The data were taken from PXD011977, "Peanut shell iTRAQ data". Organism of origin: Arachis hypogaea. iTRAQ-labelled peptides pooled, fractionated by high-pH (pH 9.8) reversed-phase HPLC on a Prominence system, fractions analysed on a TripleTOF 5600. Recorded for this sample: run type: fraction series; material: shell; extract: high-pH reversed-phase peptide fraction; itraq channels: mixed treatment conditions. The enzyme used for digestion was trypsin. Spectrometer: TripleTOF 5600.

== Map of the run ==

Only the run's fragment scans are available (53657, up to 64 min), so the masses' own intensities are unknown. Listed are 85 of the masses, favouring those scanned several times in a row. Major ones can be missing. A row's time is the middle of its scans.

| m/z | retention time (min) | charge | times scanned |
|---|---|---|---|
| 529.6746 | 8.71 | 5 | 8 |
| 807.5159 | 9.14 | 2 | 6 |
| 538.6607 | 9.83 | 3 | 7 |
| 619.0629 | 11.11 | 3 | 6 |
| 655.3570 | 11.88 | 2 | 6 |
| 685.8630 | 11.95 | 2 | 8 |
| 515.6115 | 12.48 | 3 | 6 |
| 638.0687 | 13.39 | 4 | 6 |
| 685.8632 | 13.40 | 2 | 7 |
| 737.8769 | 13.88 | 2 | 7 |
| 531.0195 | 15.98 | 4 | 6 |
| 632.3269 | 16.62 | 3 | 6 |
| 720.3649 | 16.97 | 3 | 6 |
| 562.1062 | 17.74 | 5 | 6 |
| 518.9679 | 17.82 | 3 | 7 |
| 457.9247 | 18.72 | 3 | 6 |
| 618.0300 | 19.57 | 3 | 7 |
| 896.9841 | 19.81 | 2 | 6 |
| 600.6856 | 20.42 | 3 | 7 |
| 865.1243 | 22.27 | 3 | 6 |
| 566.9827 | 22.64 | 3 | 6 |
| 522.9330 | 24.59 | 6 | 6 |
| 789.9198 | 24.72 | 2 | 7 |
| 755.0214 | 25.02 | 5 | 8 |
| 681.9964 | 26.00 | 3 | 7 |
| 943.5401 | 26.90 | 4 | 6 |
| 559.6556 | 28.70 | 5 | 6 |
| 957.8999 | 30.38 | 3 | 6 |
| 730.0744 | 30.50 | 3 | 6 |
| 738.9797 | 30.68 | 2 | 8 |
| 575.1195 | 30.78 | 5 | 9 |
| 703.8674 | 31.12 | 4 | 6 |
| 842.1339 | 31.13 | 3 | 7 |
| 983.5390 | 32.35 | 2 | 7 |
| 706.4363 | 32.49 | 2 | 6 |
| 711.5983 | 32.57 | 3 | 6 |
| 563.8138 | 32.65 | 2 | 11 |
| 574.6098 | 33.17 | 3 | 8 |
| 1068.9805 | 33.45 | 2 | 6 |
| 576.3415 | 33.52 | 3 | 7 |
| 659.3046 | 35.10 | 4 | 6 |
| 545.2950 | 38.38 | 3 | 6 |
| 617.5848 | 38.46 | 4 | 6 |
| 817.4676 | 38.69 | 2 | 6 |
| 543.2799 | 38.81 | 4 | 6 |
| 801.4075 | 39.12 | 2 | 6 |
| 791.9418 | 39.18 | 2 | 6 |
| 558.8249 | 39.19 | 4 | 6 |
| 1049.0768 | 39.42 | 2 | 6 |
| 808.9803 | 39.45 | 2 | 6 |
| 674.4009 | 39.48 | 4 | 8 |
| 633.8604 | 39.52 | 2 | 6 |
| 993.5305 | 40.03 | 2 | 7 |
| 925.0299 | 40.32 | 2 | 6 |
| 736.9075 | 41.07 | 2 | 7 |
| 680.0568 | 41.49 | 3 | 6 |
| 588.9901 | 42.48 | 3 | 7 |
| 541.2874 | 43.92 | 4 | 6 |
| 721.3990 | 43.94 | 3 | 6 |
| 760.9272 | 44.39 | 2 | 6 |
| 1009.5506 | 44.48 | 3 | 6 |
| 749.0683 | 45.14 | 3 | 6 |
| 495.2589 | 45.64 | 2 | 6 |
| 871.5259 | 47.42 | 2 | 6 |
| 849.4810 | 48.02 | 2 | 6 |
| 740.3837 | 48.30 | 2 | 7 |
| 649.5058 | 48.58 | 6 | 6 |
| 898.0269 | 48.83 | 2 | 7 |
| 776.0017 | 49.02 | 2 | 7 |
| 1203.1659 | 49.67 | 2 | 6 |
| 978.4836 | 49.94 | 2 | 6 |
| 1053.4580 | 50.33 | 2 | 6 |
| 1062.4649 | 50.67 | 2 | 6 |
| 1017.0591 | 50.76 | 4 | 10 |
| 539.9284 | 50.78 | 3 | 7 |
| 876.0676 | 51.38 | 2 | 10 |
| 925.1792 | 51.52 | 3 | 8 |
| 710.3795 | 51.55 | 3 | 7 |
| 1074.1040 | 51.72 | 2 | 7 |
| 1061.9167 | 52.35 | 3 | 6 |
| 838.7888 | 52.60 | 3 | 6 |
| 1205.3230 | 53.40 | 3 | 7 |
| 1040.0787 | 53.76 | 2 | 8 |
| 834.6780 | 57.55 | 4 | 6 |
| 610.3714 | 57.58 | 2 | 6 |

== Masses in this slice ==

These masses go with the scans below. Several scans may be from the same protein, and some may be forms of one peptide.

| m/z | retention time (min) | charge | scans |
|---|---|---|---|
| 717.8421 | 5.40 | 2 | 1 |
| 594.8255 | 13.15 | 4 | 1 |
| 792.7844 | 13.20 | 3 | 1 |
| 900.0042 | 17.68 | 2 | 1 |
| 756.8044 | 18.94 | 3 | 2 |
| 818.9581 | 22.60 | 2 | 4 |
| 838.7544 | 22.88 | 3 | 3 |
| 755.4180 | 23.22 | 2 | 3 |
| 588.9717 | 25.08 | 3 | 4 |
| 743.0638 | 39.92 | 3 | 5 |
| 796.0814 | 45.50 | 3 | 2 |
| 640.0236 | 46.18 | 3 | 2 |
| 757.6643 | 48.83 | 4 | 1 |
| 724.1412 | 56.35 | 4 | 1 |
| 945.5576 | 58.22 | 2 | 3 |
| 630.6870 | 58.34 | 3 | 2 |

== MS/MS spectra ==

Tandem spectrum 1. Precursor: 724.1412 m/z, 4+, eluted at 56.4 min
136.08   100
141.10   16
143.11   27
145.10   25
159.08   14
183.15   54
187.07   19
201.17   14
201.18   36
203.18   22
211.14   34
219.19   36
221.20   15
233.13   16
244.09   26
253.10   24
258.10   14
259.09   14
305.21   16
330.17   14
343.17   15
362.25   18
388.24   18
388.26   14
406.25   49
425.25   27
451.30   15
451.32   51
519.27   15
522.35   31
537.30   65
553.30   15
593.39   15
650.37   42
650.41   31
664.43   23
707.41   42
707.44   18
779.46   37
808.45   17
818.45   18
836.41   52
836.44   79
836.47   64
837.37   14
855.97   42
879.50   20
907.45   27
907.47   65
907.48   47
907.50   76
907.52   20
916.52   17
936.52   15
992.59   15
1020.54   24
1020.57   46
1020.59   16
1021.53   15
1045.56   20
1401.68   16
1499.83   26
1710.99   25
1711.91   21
First choice: (+304.21)-TMLGEALYPLVDQLEHDAAAK(+304.21) (firm)
Protein: Polyadenylate-binding protein (Ahy_A06g030930, A0A445CXW8)
Explained peaks: 136.08 = Y immonium; 836.44 = b5+; 537.30 = b2+; 451.32 = y1+; 406.25 = b1+; 907.48 = b6+; 1020.57 = b7+; 707.41 = b4+; 855.97 = y13++; 779.46 = y5+; 522.35 = y2+; 664.43 = y4+; 1045.56 = y7+; 818.45 = b5-H2O+; 916.52 = y6+; 808.45 = a5+; 305.21 = whole tag; 553.30 = internal-PLVDQ; 593.39 = y3+

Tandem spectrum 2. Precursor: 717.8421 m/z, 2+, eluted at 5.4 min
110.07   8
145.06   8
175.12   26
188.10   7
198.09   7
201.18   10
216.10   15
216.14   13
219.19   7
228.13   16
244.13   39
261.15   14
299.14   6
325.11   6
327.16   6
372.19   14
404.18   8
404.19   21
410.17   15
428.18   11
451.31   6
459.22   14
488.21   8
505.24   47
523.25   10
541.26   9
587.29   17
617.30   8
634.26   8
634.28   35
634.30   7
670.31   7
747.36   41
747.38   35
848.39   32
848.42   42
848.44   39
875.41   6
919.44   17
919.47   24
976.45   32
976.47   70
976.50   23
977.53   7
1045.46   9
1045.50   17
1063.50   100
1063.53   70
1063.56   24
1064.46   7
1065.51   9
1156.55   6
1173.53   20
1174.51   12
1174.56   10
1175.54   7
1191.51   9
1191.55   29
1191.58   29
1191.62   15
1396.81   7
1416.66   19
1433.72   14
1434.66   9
First choice: SGVQSGATLETGGDR (firm)
Protein: aldehyde dehydrogenase (NAD(+)) (Ahy_B03g062736, A0A444ZVP7)
Explained peaks: 1063.50 = y11+; 976.47 = y10+; 505.24 = y5+; 848.42 = y8+; 747.36 = y7+; 244.13 = b3+; 634.28 = y6+; 1191.55 = y12+; 175.12 = y1+; 404.19 = y4+; 1173.53 = y12-H2O+; 1045.50 = y11-H2O+; 919.44 = y9+; 587.29 = b7+; 228.13 = internal-VQ; 216.10 = internal-QS; 372.19 = b4+; 459.22 = b5+; 216.14 = a3+; 523.25 = y11-H2O++; 145.06 = b2+; 488.21 = y5-NH3+; 198.09 = internal-QS-H2O; 670.31 = b8-H2O+

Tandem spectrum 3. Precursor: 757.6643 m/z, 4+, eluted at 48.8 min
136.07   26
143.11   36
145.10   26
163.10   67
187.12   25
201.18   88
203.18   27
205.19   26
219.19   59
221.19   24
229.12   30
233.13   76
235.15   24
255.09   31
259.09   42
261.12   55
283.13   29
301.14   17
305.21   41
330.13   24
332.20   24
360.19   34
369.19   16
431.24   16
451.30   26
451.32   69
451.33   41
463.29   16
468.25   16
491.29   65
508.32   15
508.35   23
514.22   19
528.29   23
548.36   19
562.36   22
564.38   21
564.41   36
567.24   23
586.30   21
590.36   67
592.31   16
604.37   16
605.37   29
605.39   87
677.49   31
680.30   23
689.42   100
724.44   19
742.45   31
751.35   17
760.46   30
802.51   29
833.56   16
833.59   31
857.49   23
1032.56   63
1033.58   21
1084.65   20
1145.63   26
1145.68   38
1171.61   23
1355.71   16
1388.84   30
First choice: (+304.21)-WVVIDDLPAPYVAIGGAEN(+0.98)HPGK(+304.21) (good)
Protein: Uncharacterized protein (Ahy_A05g023774, A0A445D4G8)
Explained peaks: 689.42 = b3+; 605.39 = y3+; 451.32 = y1+; 590.36 = b2+; 491.29 = b1+; 1032.56 = b6+; 305.21 = whole tag; 360.19 = internal-PYV; 742.45 = y4+; 802.51 = b4+; 136.07 = Y immonium; 857.49 = y5+; 508.35 = y2+; 1171.61 = y9+; 562.36 = a2+; 586.30 = y9++; 463.29 = a1+; 1355.71 = y11+

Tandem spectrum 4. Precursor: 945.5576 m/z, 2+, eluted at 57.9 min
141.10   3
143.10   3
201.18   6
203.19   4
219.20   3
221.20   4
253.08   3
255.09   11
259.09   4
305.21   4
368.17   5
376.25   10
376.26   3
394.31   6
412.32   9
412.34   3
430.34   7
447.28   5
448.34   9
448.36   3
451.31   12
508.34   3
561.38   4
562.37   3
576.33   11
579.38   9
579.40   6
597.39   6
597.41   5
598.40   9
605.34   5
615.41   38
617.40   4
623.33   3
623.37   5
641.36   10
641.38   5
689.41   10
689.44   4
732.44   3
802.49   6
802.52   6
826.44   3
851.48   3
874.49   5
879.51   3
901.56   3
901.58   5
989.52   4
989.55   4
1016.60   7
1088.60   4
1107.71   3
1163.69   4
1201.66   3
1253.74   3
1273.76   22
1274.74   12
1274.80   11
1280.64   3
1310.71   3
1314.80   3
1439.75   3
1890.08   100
First choice: (+304.21)-AAEILVDFFEK(+304.21) (firm)
Protein: Sucrose synthase (Ahy_B03g065216, A0A445A116)
Explained peaks: 1890.08 = precursor+; 451.31 = y1+; 576.33 = b3+; 689.41 = b4+; 376.25 = b1+; 1016.60 = b7+; 802.49 = b5+; 874.49 = y4+; 447.28 = b2+; 989.52 = y5+; 1088.60 = y6+; 1201.66 = y7+; 901.56 = b6+; 1310.71 = b9+; 1439.75 = b10+

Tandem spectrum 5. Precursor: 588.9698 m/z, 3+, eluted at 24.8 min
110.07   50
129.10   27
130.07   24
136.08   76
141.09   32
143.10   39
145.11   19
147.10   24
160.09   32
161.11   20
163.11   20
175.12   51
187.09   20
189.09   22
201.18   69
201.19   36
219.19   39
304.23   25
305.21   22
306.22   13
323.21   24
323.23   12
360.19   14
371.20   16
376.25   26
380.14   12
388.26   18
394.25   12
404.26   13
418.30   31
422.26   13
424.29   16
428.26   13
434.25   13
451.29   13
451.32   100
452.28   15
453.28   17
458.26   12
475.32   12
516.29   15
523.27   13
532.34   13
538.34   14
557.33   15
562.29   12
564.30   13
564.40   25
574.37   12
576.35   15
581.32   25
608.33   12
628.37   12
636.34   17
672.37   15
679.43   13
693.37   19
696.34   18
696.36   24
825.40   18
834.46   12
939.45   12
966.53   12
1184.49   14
First choice: unidentified

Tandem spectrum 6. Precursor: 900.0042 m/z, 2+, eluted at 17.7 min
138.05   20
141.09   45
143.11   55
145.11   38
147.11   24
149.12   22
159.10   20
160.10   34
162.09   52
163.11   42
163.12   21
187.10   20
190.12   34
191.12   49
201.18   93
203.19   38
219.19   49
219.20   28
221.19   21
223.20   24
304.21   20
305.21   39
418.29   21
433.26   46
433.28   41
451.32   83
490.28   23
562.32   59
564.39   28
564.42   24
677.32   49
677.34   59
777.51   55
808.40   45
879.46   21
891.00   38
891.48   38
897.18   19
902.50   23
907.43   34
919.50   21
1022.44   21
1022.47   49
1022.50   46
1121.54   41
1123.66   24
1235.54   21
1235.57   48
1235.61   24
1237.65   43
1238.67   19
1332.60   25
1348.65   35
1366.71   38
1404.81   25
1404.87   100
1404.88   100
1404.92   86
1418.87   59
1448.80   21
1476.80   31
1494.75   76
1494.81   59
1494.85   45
First choice: (+304.21)-QEDMVDVNLK(+304.21) (firm)
Protein: Ras-related protein (Ahy_B03g062260, A0A444ZTQ9)
Explained peaks: 451.32 = y1+; 562.32 = b2+; 677.34 = b3+; 777.51 = y4+; 1022.47 = b6+; 1235.57 = b8+; 433.26 = b1+; 1237.65 = y8+; 1121.54 = b7+; 305.21 = whole tag; 1366.71 = y9+; 891.48 = precursor-NH3++; 891.00 = precursor-H2O++; 1348.65 = b9+; 907.43 = b5+; 564.39 = y2+

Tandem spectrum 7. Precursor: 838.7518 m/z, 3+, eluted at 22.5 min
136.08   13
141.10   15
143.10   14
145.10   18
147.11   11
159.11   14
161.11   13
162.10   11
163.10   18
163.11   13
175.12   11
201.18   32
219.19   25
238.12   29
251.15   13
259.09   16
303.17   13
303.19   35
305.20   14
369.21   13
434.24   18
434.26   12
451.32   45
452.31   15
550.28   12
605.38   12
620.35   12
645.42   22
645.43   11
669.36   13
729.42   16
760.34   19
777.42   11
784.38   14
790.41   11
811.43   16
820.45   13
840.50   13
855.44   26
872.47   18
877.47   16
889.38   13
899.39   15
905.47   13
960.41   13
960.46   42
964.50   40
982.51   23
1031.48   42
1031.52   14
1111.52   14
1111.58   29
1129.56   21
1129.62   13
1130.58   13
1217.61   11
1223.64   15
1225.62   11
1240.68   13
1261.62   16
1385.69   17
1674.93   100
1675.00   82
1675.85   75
First choice: (+304.21)-EVSSTSSFPASVAAEEVNDQR (good)
Protein: Kinesin-like protein (Ahy_B01g055676, A0A445AWS3)
Explained peaks: 960.46 = y8+; 1031.48 = y9+; 964.50 = b7-H2O+; 982.51 = b7+; 1129.56 = b8+; 760.34 = y6+; 877.47 = b6-H2O+; 889.38 = y7+; 620.35 = b3+; 434.26 = b1+; 790.41 = b5-H2O+; 175.12 = y1+

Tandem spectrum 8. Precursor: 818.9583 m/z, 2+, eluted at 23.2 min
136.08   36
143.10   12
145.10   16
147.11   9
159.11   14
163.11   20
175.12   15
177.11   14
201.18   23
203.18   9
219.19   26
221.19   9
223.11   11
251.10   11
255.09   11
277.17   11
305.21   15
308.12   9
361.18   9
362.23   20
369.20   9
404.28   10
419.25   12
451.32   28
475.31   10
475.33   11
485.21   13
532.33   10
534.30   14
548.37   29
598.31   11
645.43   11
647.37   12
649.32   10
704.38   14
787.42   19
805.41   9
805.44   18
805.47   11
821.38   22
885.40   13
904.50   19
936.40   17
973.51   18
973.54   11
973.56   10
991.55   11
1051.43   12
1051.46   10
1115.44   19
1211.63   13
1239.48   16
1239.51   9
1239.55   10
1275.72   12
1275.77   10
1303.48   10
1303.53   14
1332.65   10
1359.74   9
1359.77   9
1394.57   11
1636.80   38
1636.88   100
First choice: (+304.21)-VYDEFVEK(+304.21) (good)
Protein: aldehyde dehydrogenase (NAD(+)) (Ahy_B03g062736, A0A444ZVP7)
Explained peaks: 136.08 = Y immonium; 451.32 = y1+; 404.28 = b1+
Probable second peptide in the scan: (+304.21)-GIGDGTVSYGMDDGDDIYM(+15.99)R/3 at m/z 819.70, with 175.12 = y1+; 704.38 = b5+; 805.44 = b6+; 904.50 = b7+; 1303.48 = y11+

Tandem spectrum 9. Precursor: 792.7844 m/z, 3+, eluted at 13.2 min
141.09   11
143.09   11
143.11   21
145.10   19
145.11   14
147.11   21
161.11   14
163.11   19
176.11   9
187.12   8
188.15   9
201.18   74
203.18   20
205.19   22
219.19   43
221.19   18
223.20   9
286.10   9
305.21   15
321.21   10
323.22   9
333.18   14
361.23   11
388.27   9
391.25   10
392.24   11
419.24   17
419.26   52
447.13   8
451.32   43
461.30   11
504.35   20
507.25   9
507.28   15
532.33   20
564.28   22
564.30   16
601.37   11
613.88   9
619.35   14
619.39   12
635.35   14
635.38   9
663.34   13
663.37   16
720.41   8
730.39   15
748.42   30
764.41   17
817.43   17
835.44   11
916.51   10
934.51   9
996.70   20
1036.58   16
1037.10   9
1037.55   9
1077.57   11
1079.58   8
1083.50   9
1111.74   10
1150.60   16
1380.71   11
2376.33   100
First choice: (+304.21)-NLSESVTDDDLK(+304.21)K(+304.21) (firm)
Protein: Polyadenylate-binding protein (Ahy_A06g030930, A0A445CXW8)
Explained peaks: 2376.33 = precursor+; 419.26 = b1+; 451.32 = y1+; 748.42 = b4+; 504.35 = a2+; 996.70 = y3+; 532.33 = b2+; 817.43 = b5-H2O+; 1150.60 = b8+; 305.21 = whole tag; 730.39 = b4-H2O+; 601.37 = b3-H2O+; 835.44 = b5+; 391.25 = a1+; 916.51 = b6-H2O+; 1111.74 = y4+; 934.51 = b6+; 613.88 = y5++; 447.13 = internal-TDDD

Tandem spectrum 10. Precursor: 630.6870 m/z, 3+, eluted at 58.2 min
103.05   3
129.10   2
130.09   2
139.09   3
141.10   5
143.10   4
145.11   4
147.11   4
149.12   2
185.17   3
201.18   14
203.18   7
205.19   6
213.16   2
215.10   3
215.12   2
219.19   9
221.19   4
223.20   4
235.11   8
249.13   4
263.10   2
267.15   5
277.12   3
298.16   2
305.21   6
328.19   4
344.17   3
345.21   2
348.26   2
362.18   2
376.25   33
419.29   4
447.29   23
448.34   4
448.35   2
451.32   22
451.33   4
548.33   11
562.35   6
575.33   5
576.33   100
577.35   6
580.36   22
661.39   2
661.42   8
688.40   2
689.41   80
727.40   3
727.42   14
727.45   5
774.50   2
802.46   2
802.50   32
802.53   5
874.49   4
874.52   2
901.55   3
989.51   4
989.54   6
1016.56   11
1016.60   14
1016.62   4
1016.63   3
The same neutral mass as scan 4, at another charge and at about the same time. Recurring here: that scan's b2+, b3+, b4+, b5+, b6+, b7+, y1+ and y4+.
First choice: (+304.21)-AAEILVDFFEK(+304.21) (firm)
Protein: Sucrose synthase (Ahy_B03g065216, A0A445A116)
Explained peaks: 576.33 = b3+; 689.41 = b4+; 376.25 = b1+; 802.50 = b5+; 447.29 = b2+; 451.32 = y1+; 580.36 = y2+; 727.42 = y3+; 1016.60 = b7+; 548.33 = a3+; 661.42 = a4+; 989.54 = y5+; 305.21 = whole tag; 562.35 = y2-H2O+; 419.29 = a2+; 328.19 = internal-LVD; 874.49 = y4+; 185.17 = internal-LV-CO; 901.55 = b6+; 263.10 = internal-DF; 348.26 = a1+; 213.16 = internal-LV; 774.50 = a5+

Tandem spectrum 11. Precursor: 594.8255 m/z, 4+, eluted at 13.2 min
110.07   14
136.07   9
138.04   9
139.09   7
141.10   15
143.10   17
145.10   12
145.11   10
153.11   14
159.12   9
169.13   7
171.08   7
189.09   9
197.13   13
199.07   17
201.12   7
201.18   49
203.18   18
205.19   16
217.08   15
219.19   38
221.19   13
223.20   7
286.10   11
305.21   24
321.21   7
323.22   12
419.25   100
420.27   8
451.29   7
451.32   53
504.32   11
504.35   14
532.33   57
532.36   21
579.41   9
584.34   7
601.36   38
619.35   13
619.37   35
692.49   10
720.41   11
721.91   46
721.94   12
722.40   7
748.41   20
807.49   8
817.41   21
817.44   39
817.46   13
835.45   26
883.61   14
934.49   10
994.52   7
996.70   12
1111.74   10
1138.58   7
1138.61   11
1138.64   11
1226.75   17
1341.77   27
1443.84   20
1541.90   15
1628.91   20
The same neutral mass as scan 9, at another charge and at about the same time. The peaks in common include that scan's b1+, b2+, b4+, b5+, y1+, y3+ and y4+.
First choice: (+304.21)-NLSESVTDDDLK(+304.21)K(+304.21) (firm)
Protein: Polyadenylate-binding protein (Ahy_A06g030930, A0A445CXW8)
Explained peaks: 419.25 = b1+; 532.33 = b2+; 451.32 = y1+; 721.91 = y7++; 817.44 = b5-H2O+; 601.36 = b3-H2O+; 619.37 = b3+; 1341.77 = y6+; 835.45 = b5+; 305.21 = whole tag; 748.41 = b4+; 1628.91 = y9+; 1226.75 = y5+; 1541.90 = y8+; 883.61 = y2+; 504.35 = a2+; 996.70 = y3+; 720.41 = a4+; 1111.74 = y4+; 201.12 = internal-LS

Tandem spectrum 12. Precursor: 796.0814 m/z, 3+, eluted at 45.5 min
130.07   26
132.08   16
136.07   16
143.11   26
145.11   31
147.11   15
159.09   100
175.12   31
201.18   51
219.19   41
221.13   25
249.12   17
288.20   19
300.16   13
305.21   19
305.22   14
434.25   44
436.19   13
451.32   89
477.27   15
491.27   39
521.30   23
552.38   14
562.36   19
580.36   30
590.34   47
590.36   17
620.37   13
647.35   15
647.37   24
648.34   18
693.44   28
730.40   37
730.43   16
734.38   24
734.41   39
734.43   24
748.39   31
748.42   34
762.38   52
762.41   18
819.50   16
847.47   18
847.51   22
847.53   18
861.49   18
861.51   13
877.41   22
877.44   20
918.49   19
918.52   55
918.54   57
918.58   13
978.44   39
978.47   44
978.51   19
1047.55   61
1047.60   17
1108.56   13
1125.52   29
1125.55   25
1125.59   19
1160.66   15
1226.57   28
First choice: (+304.21)-EGVGTLGELTFTDNSSWIR (firm)
Protein: Calmodulin-binding protein 60 B (Ahy_B01g055097, A0A445AV84)
Explained peaks: 159.09 = W immonium; 1047.55 = b8+; 918.52 = b7+; 762.38 = y6+; 590.34 = b3+; 978.47 = y8+; 434.25 = b1+; 491.27 = b2+; 730.40 = b5-H2O+; 748.42 = b5+; 175.12 = y1+; 1226.57 = y10+; 1125.55 = y9+; 221.13 = internal-TF-CO; 647.37 = b4+; 877.41 = y7+; 288.20 = y2+; 562.36 = a3+; 861.49 = b6+; 648.34 = y5+; 249.12 = internal-TF; 1160.66 = b9+; 300.16 = internal-LGE

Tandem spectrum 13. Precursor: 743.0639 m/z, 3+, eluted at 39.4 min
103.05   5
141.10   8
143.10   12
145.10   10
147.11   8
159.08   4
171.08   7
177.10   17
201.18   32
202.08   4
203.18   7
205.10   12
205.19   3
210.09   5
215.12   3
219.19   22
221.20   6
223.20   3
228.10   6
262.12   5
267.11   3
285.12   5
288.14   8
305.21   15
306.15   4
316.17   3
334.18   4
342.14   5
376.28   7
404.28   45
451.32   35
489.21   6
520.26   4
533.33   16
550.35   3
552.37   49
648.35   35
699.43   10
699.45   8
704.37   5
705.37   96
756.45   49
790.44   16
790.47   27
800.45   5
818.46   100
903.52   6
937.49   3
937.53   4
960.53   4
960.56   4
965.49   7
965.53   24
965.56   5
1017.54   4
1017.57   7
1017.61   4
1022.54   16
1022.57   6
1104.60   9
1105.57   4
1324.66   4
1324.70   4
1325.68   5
First choice: (+304.21)-VEDGIFGTSGGFGFTK(+304.21) (firm)
Protein: Photosystem II 22 kDa protein, chloroplastic (Ahy_Scaffold5g107771, A0A444WQ52)
Explained peaks: 818.46 = b5+; 705.37 = b4+; 552.37 = y2+; 756.45 = y4+; 404.28 = b1+; 451.32 = y1+; 648.35 = b3+; 965.53 = b6+; 177.10 = internal-FG-CO; 533.33 = b2+; 1022.54 = b7+; 305.21 = whole tag; 205.10 = internal-FG; 699.43 = y3+; 1104.60 = y8+; 288.14 = internal-FGT-H2O; 1017.57 = y7+; 376.28 = a1+; 903.52 = y5+; 262.12 = internal-GGF; 800.45 = b5-H2O+; 306.15 = internal-FGT; 159.08 = internal-GT; 1324.66 = b11+; 960.53 = y6+; 202.08 = internal-SGG; 937.53 = a6+; 1105.57 = b8-H2O+

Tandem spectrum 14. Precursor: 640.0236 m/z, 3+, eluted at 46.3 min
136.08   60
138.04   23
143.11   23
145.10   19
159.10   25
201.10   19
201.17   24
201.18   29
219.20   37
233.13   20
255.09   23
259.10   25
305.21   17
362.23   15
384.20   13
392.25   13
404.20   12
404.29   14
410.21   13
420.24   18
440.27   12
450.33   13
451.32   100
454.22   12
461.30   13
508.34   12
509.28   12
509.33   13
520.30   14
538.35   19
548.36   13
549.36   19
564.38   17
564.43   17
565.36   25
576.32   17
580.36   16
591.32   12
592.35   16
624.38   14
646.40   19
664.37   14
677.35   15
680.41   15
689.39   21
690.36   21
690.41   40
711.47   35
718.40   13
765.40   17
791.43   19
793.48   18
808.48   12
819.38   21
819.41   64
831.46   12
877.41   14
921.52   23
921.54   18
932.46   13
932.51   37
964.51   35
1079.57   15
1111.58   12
First choice: (+304.21)-GVDNELFQFLK(+304.21) (firm)
Protein: non-specific serine/threonine protein kinase (Ahy_A02g009929, A0A445EII2)
Explained peaks: 451.32 = y1+; 819.41 = b5+; 932.51 = b6+; 711.47 = y3+; 576.32 = b3+; 305.21 = whole tag; 362.23 = b1+; 1079.57 = b7+; 461.30 = b2+

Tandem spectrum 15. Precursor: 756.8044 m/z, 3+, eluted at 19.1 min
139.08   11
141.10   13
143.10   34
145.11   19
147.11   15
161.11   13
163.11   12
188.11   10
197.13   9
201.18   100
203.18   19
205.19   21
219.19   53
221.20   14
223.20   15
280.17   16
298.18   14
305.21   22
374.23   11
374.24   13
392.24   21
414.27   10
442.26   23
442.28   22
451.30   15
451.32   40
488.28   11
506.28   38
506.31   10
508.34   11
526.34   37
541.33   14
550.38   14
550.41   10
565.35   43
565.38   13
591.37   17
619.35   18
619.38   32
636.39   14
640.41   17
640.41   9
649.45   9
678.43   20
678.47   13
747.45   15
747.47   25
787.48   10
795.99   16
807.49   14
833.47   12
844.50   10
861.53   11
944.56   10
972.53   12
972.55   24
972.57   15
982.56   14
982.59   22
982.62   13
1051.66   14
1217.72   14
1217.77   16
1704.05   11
First choice: (+304.21)-SNLK(+304.21)PVTLELGGK(+304.21) (firm)
Protein: aldehyde dehydrogenase (NAD(+)) (Ahy_B03g062736, A0A444ZVP7)
Explained peaks: 565.35 = y3+; 451.32 = y1+; 506.28 = b2+; 526.34 = b4++; 619.38 = b3+; 392.24 = b1+; 678.43 = y4+; 591.37 = a3+; 795.99 = b9++; 1051.66 = b4+; 807.49 = y5+; 488.28 = b2-H2O+; 508.34 = y2+; 1704.05 = b10+; 787.48 = b9-NH3++
Probable second peptide in the scan: (+304.21)-HVVFGQVVEGM(+15.99)DVVK(+304.21)/3 at m/z 756.43, with 640.41 = b3+; 649.45 = y3+; 844.50 = b5+; 972.55 = b6+

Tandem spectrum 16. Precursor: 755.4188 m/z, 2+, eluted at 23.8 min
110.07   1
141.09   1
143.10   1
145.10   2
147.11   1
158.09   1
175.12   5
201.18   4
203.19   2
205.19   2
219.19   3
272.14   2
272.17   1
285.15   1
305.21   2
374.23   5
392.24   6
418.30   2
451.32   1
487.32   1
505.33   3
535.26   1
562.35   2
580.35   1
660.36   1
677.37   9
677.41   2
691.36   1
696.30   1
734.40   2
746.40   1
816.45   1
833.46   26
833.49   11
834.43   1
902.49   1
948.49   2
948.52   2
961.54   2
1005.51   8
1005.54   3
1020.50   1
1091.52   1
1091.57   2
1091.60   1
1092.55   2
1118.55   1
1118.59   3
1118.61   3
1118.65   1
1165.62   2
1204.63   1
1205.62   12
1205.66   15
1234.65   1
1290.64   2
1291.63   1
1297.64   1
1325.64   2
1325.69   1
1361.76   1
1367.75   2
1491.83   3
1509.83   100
First choice: (+304.21)-SIGNGVEFLNR (good)
Protein: Sucrose synthase (Ahy_B03g065216, A0A445A116)
Explained peaks: 1509.83 = precursor+; 1005.51 = y9+; 392.24 = b1+; 175.12 = y1+; 505.33 = b2+; 1118.59 = y10+; 562.35 = b3+; 272.14 = y2-NH3+; 1091.57 = b8-NH3+; 948.49 = y8+; 961.54 = b7+; 158.09 = y1-NH3+; 1204.63 = b9-NH3+; 487.32 = b2-H2O+; 660.36 = y5-H2O+

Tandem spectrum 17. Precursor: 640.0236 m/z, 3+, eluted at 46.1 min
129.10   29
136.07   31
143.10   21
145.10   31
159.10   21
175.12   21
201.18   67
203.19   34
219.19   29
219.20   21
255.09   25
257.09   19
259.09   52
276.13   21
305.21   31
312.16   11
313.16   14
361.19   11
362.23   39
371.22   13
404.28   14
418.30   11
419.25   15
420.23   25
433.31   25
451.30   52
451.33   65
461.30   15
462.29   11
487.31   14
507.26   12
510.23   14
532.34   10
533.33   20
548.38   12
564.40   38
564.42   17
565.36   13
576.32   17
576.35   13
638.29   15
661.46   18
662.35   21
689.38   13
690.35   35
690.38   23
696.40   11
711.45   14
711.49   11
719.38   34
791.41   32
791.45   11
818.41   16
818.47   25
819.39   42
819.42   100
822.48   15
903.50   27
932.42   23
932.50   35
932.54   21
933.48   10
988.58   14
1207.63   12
Same precursor as scan 14 and at about the same time. Recurring here: that scan's b1+, b2+, b3+, b5+ and b6+.
First choice: (+304.21)-GVDNELFQFLK(+304.21) (firm)
Protein: non-specific serine/threonine protein kinase (Ahy_A02g009929, A0A445EII2)
Explained peaks: 819.42 = b5+; 362.23 = b1+; 564.40 = y2+; 932.50 = b6+; 305.21 = whole tag; 433.31 = a2+; 690.38 = b4+; 576.32 = b3+; 461.30 = b2+; 1207.63 = b8+

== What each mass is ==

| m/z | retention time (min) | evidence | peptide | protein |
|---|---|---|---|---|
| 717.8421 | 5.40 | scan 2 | SGVQSGATLETGGDR | aldehyde dehydrogenase (NAD(+)) (A0A444ZVP7) |
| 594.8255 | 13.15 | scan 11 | (+304.21)-NLSESVTDDDLK(+304.21)K(+304.21) | Polyadenylate-binding protein (A0A445CXW8) |
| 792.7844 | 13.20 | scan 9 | (+304.21)-NLSESVTDDDLK(+304.21)K(+304.21) | Polyadenylate-binding protein (A0A445CXW8) |
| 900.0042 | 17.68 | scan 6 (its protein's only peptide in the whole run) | (+304.21)-QEDMVDVNLK(+304.21) | Ras-related protein (A0A444ZTQ9) (rests on one peptide) |
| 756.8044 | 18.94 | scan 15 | (+304.21)-SNLK(+304.21)PVTLELGGK(+304.21) | aldehyde dehydrogenase (NAD(+)) (A0A444ZVP7) |
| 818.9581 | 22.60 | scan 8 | (+304.21)-VYDEFVEK(+304.21) | aldehyde dehydrogenase (NAD(+)) (A0A444ZVP7) |
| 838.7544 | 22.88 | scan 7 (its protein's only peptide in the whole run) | (+304.21)-EVSSTSSFPASVAAEEVNDQR | Kinesin-like protein (A0A445AWS3) (rests on one peptide) |
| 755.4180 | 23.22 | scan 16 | (+304.21)-SIGNGVEFLNR | Sucrose synthase (A0A445A116) |
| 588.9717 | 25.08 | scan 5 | unknown | - |
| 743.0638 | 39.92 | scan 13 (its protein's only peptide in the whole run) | (+304.21)-VEDGIFGTSGGFGFTK(+304.21) | Photosystem II 22 kDa protein, chloroplastic (A0A444WQ52) (rests on one peptide) |
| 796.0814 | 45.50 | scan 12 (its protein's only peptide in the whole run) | (+304.21)-EGVGTLGELTFTDNSSWIR | Calmodulin-binding protein 60 B (A0A445AV84) (rests on one peptide) |
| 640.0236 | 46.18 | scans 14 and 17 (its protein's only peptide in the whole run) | (+304.21)-GVDNELFQFLK(+304.21) | non-specific serine/threonine protein kinase (A0A445EII2) (rests on one peptide) |
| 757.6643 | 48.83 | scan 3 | (+304.21)-WVVIDDLPAPYVAIGGAEN(+0.98)HPGK(+304.21) | Uncharacterized protein (A0A445D4G8) |
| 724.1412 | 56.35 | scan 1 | (+304.21)-TMLGEALYPLVDQLEHDAAAK(+304.21) | Polyadenylate-binding protein (A0A445CXW8) |
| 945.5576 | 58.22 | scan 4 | (+304.21)-AAEILVDFFEK(+304.21) | Sucrose synthase (A0A445A116) |
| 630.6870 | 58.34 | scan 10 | (+304.21)-AAEILVDFFEK(+304.21) | Sucrose synthase (A0A445A116) |

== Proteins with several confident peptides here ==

- Scans 1, 9 and 11: 2 peptides of Polyadenylate-binding protein (Ahy_A06g030930, A0A445CXW8). These scans cover residues 227-239 and 580-600 of its 659 residues.
- Scans 2, 8 and 15: 3 peptides of aldehyde dehydrogenase (NAD(+)) (Ahy_B03g062736, A0A444ZVP7). These scans cover residues 323-335, 377-384 and 422-436 of its 564 residues.
- Scans 4, 10 and 16: 2 peptides of Sucrose synthase (Ahy_B03g065216, A0A445A116). These scans cover residues 149-159 and 723-733 of its 810 residues.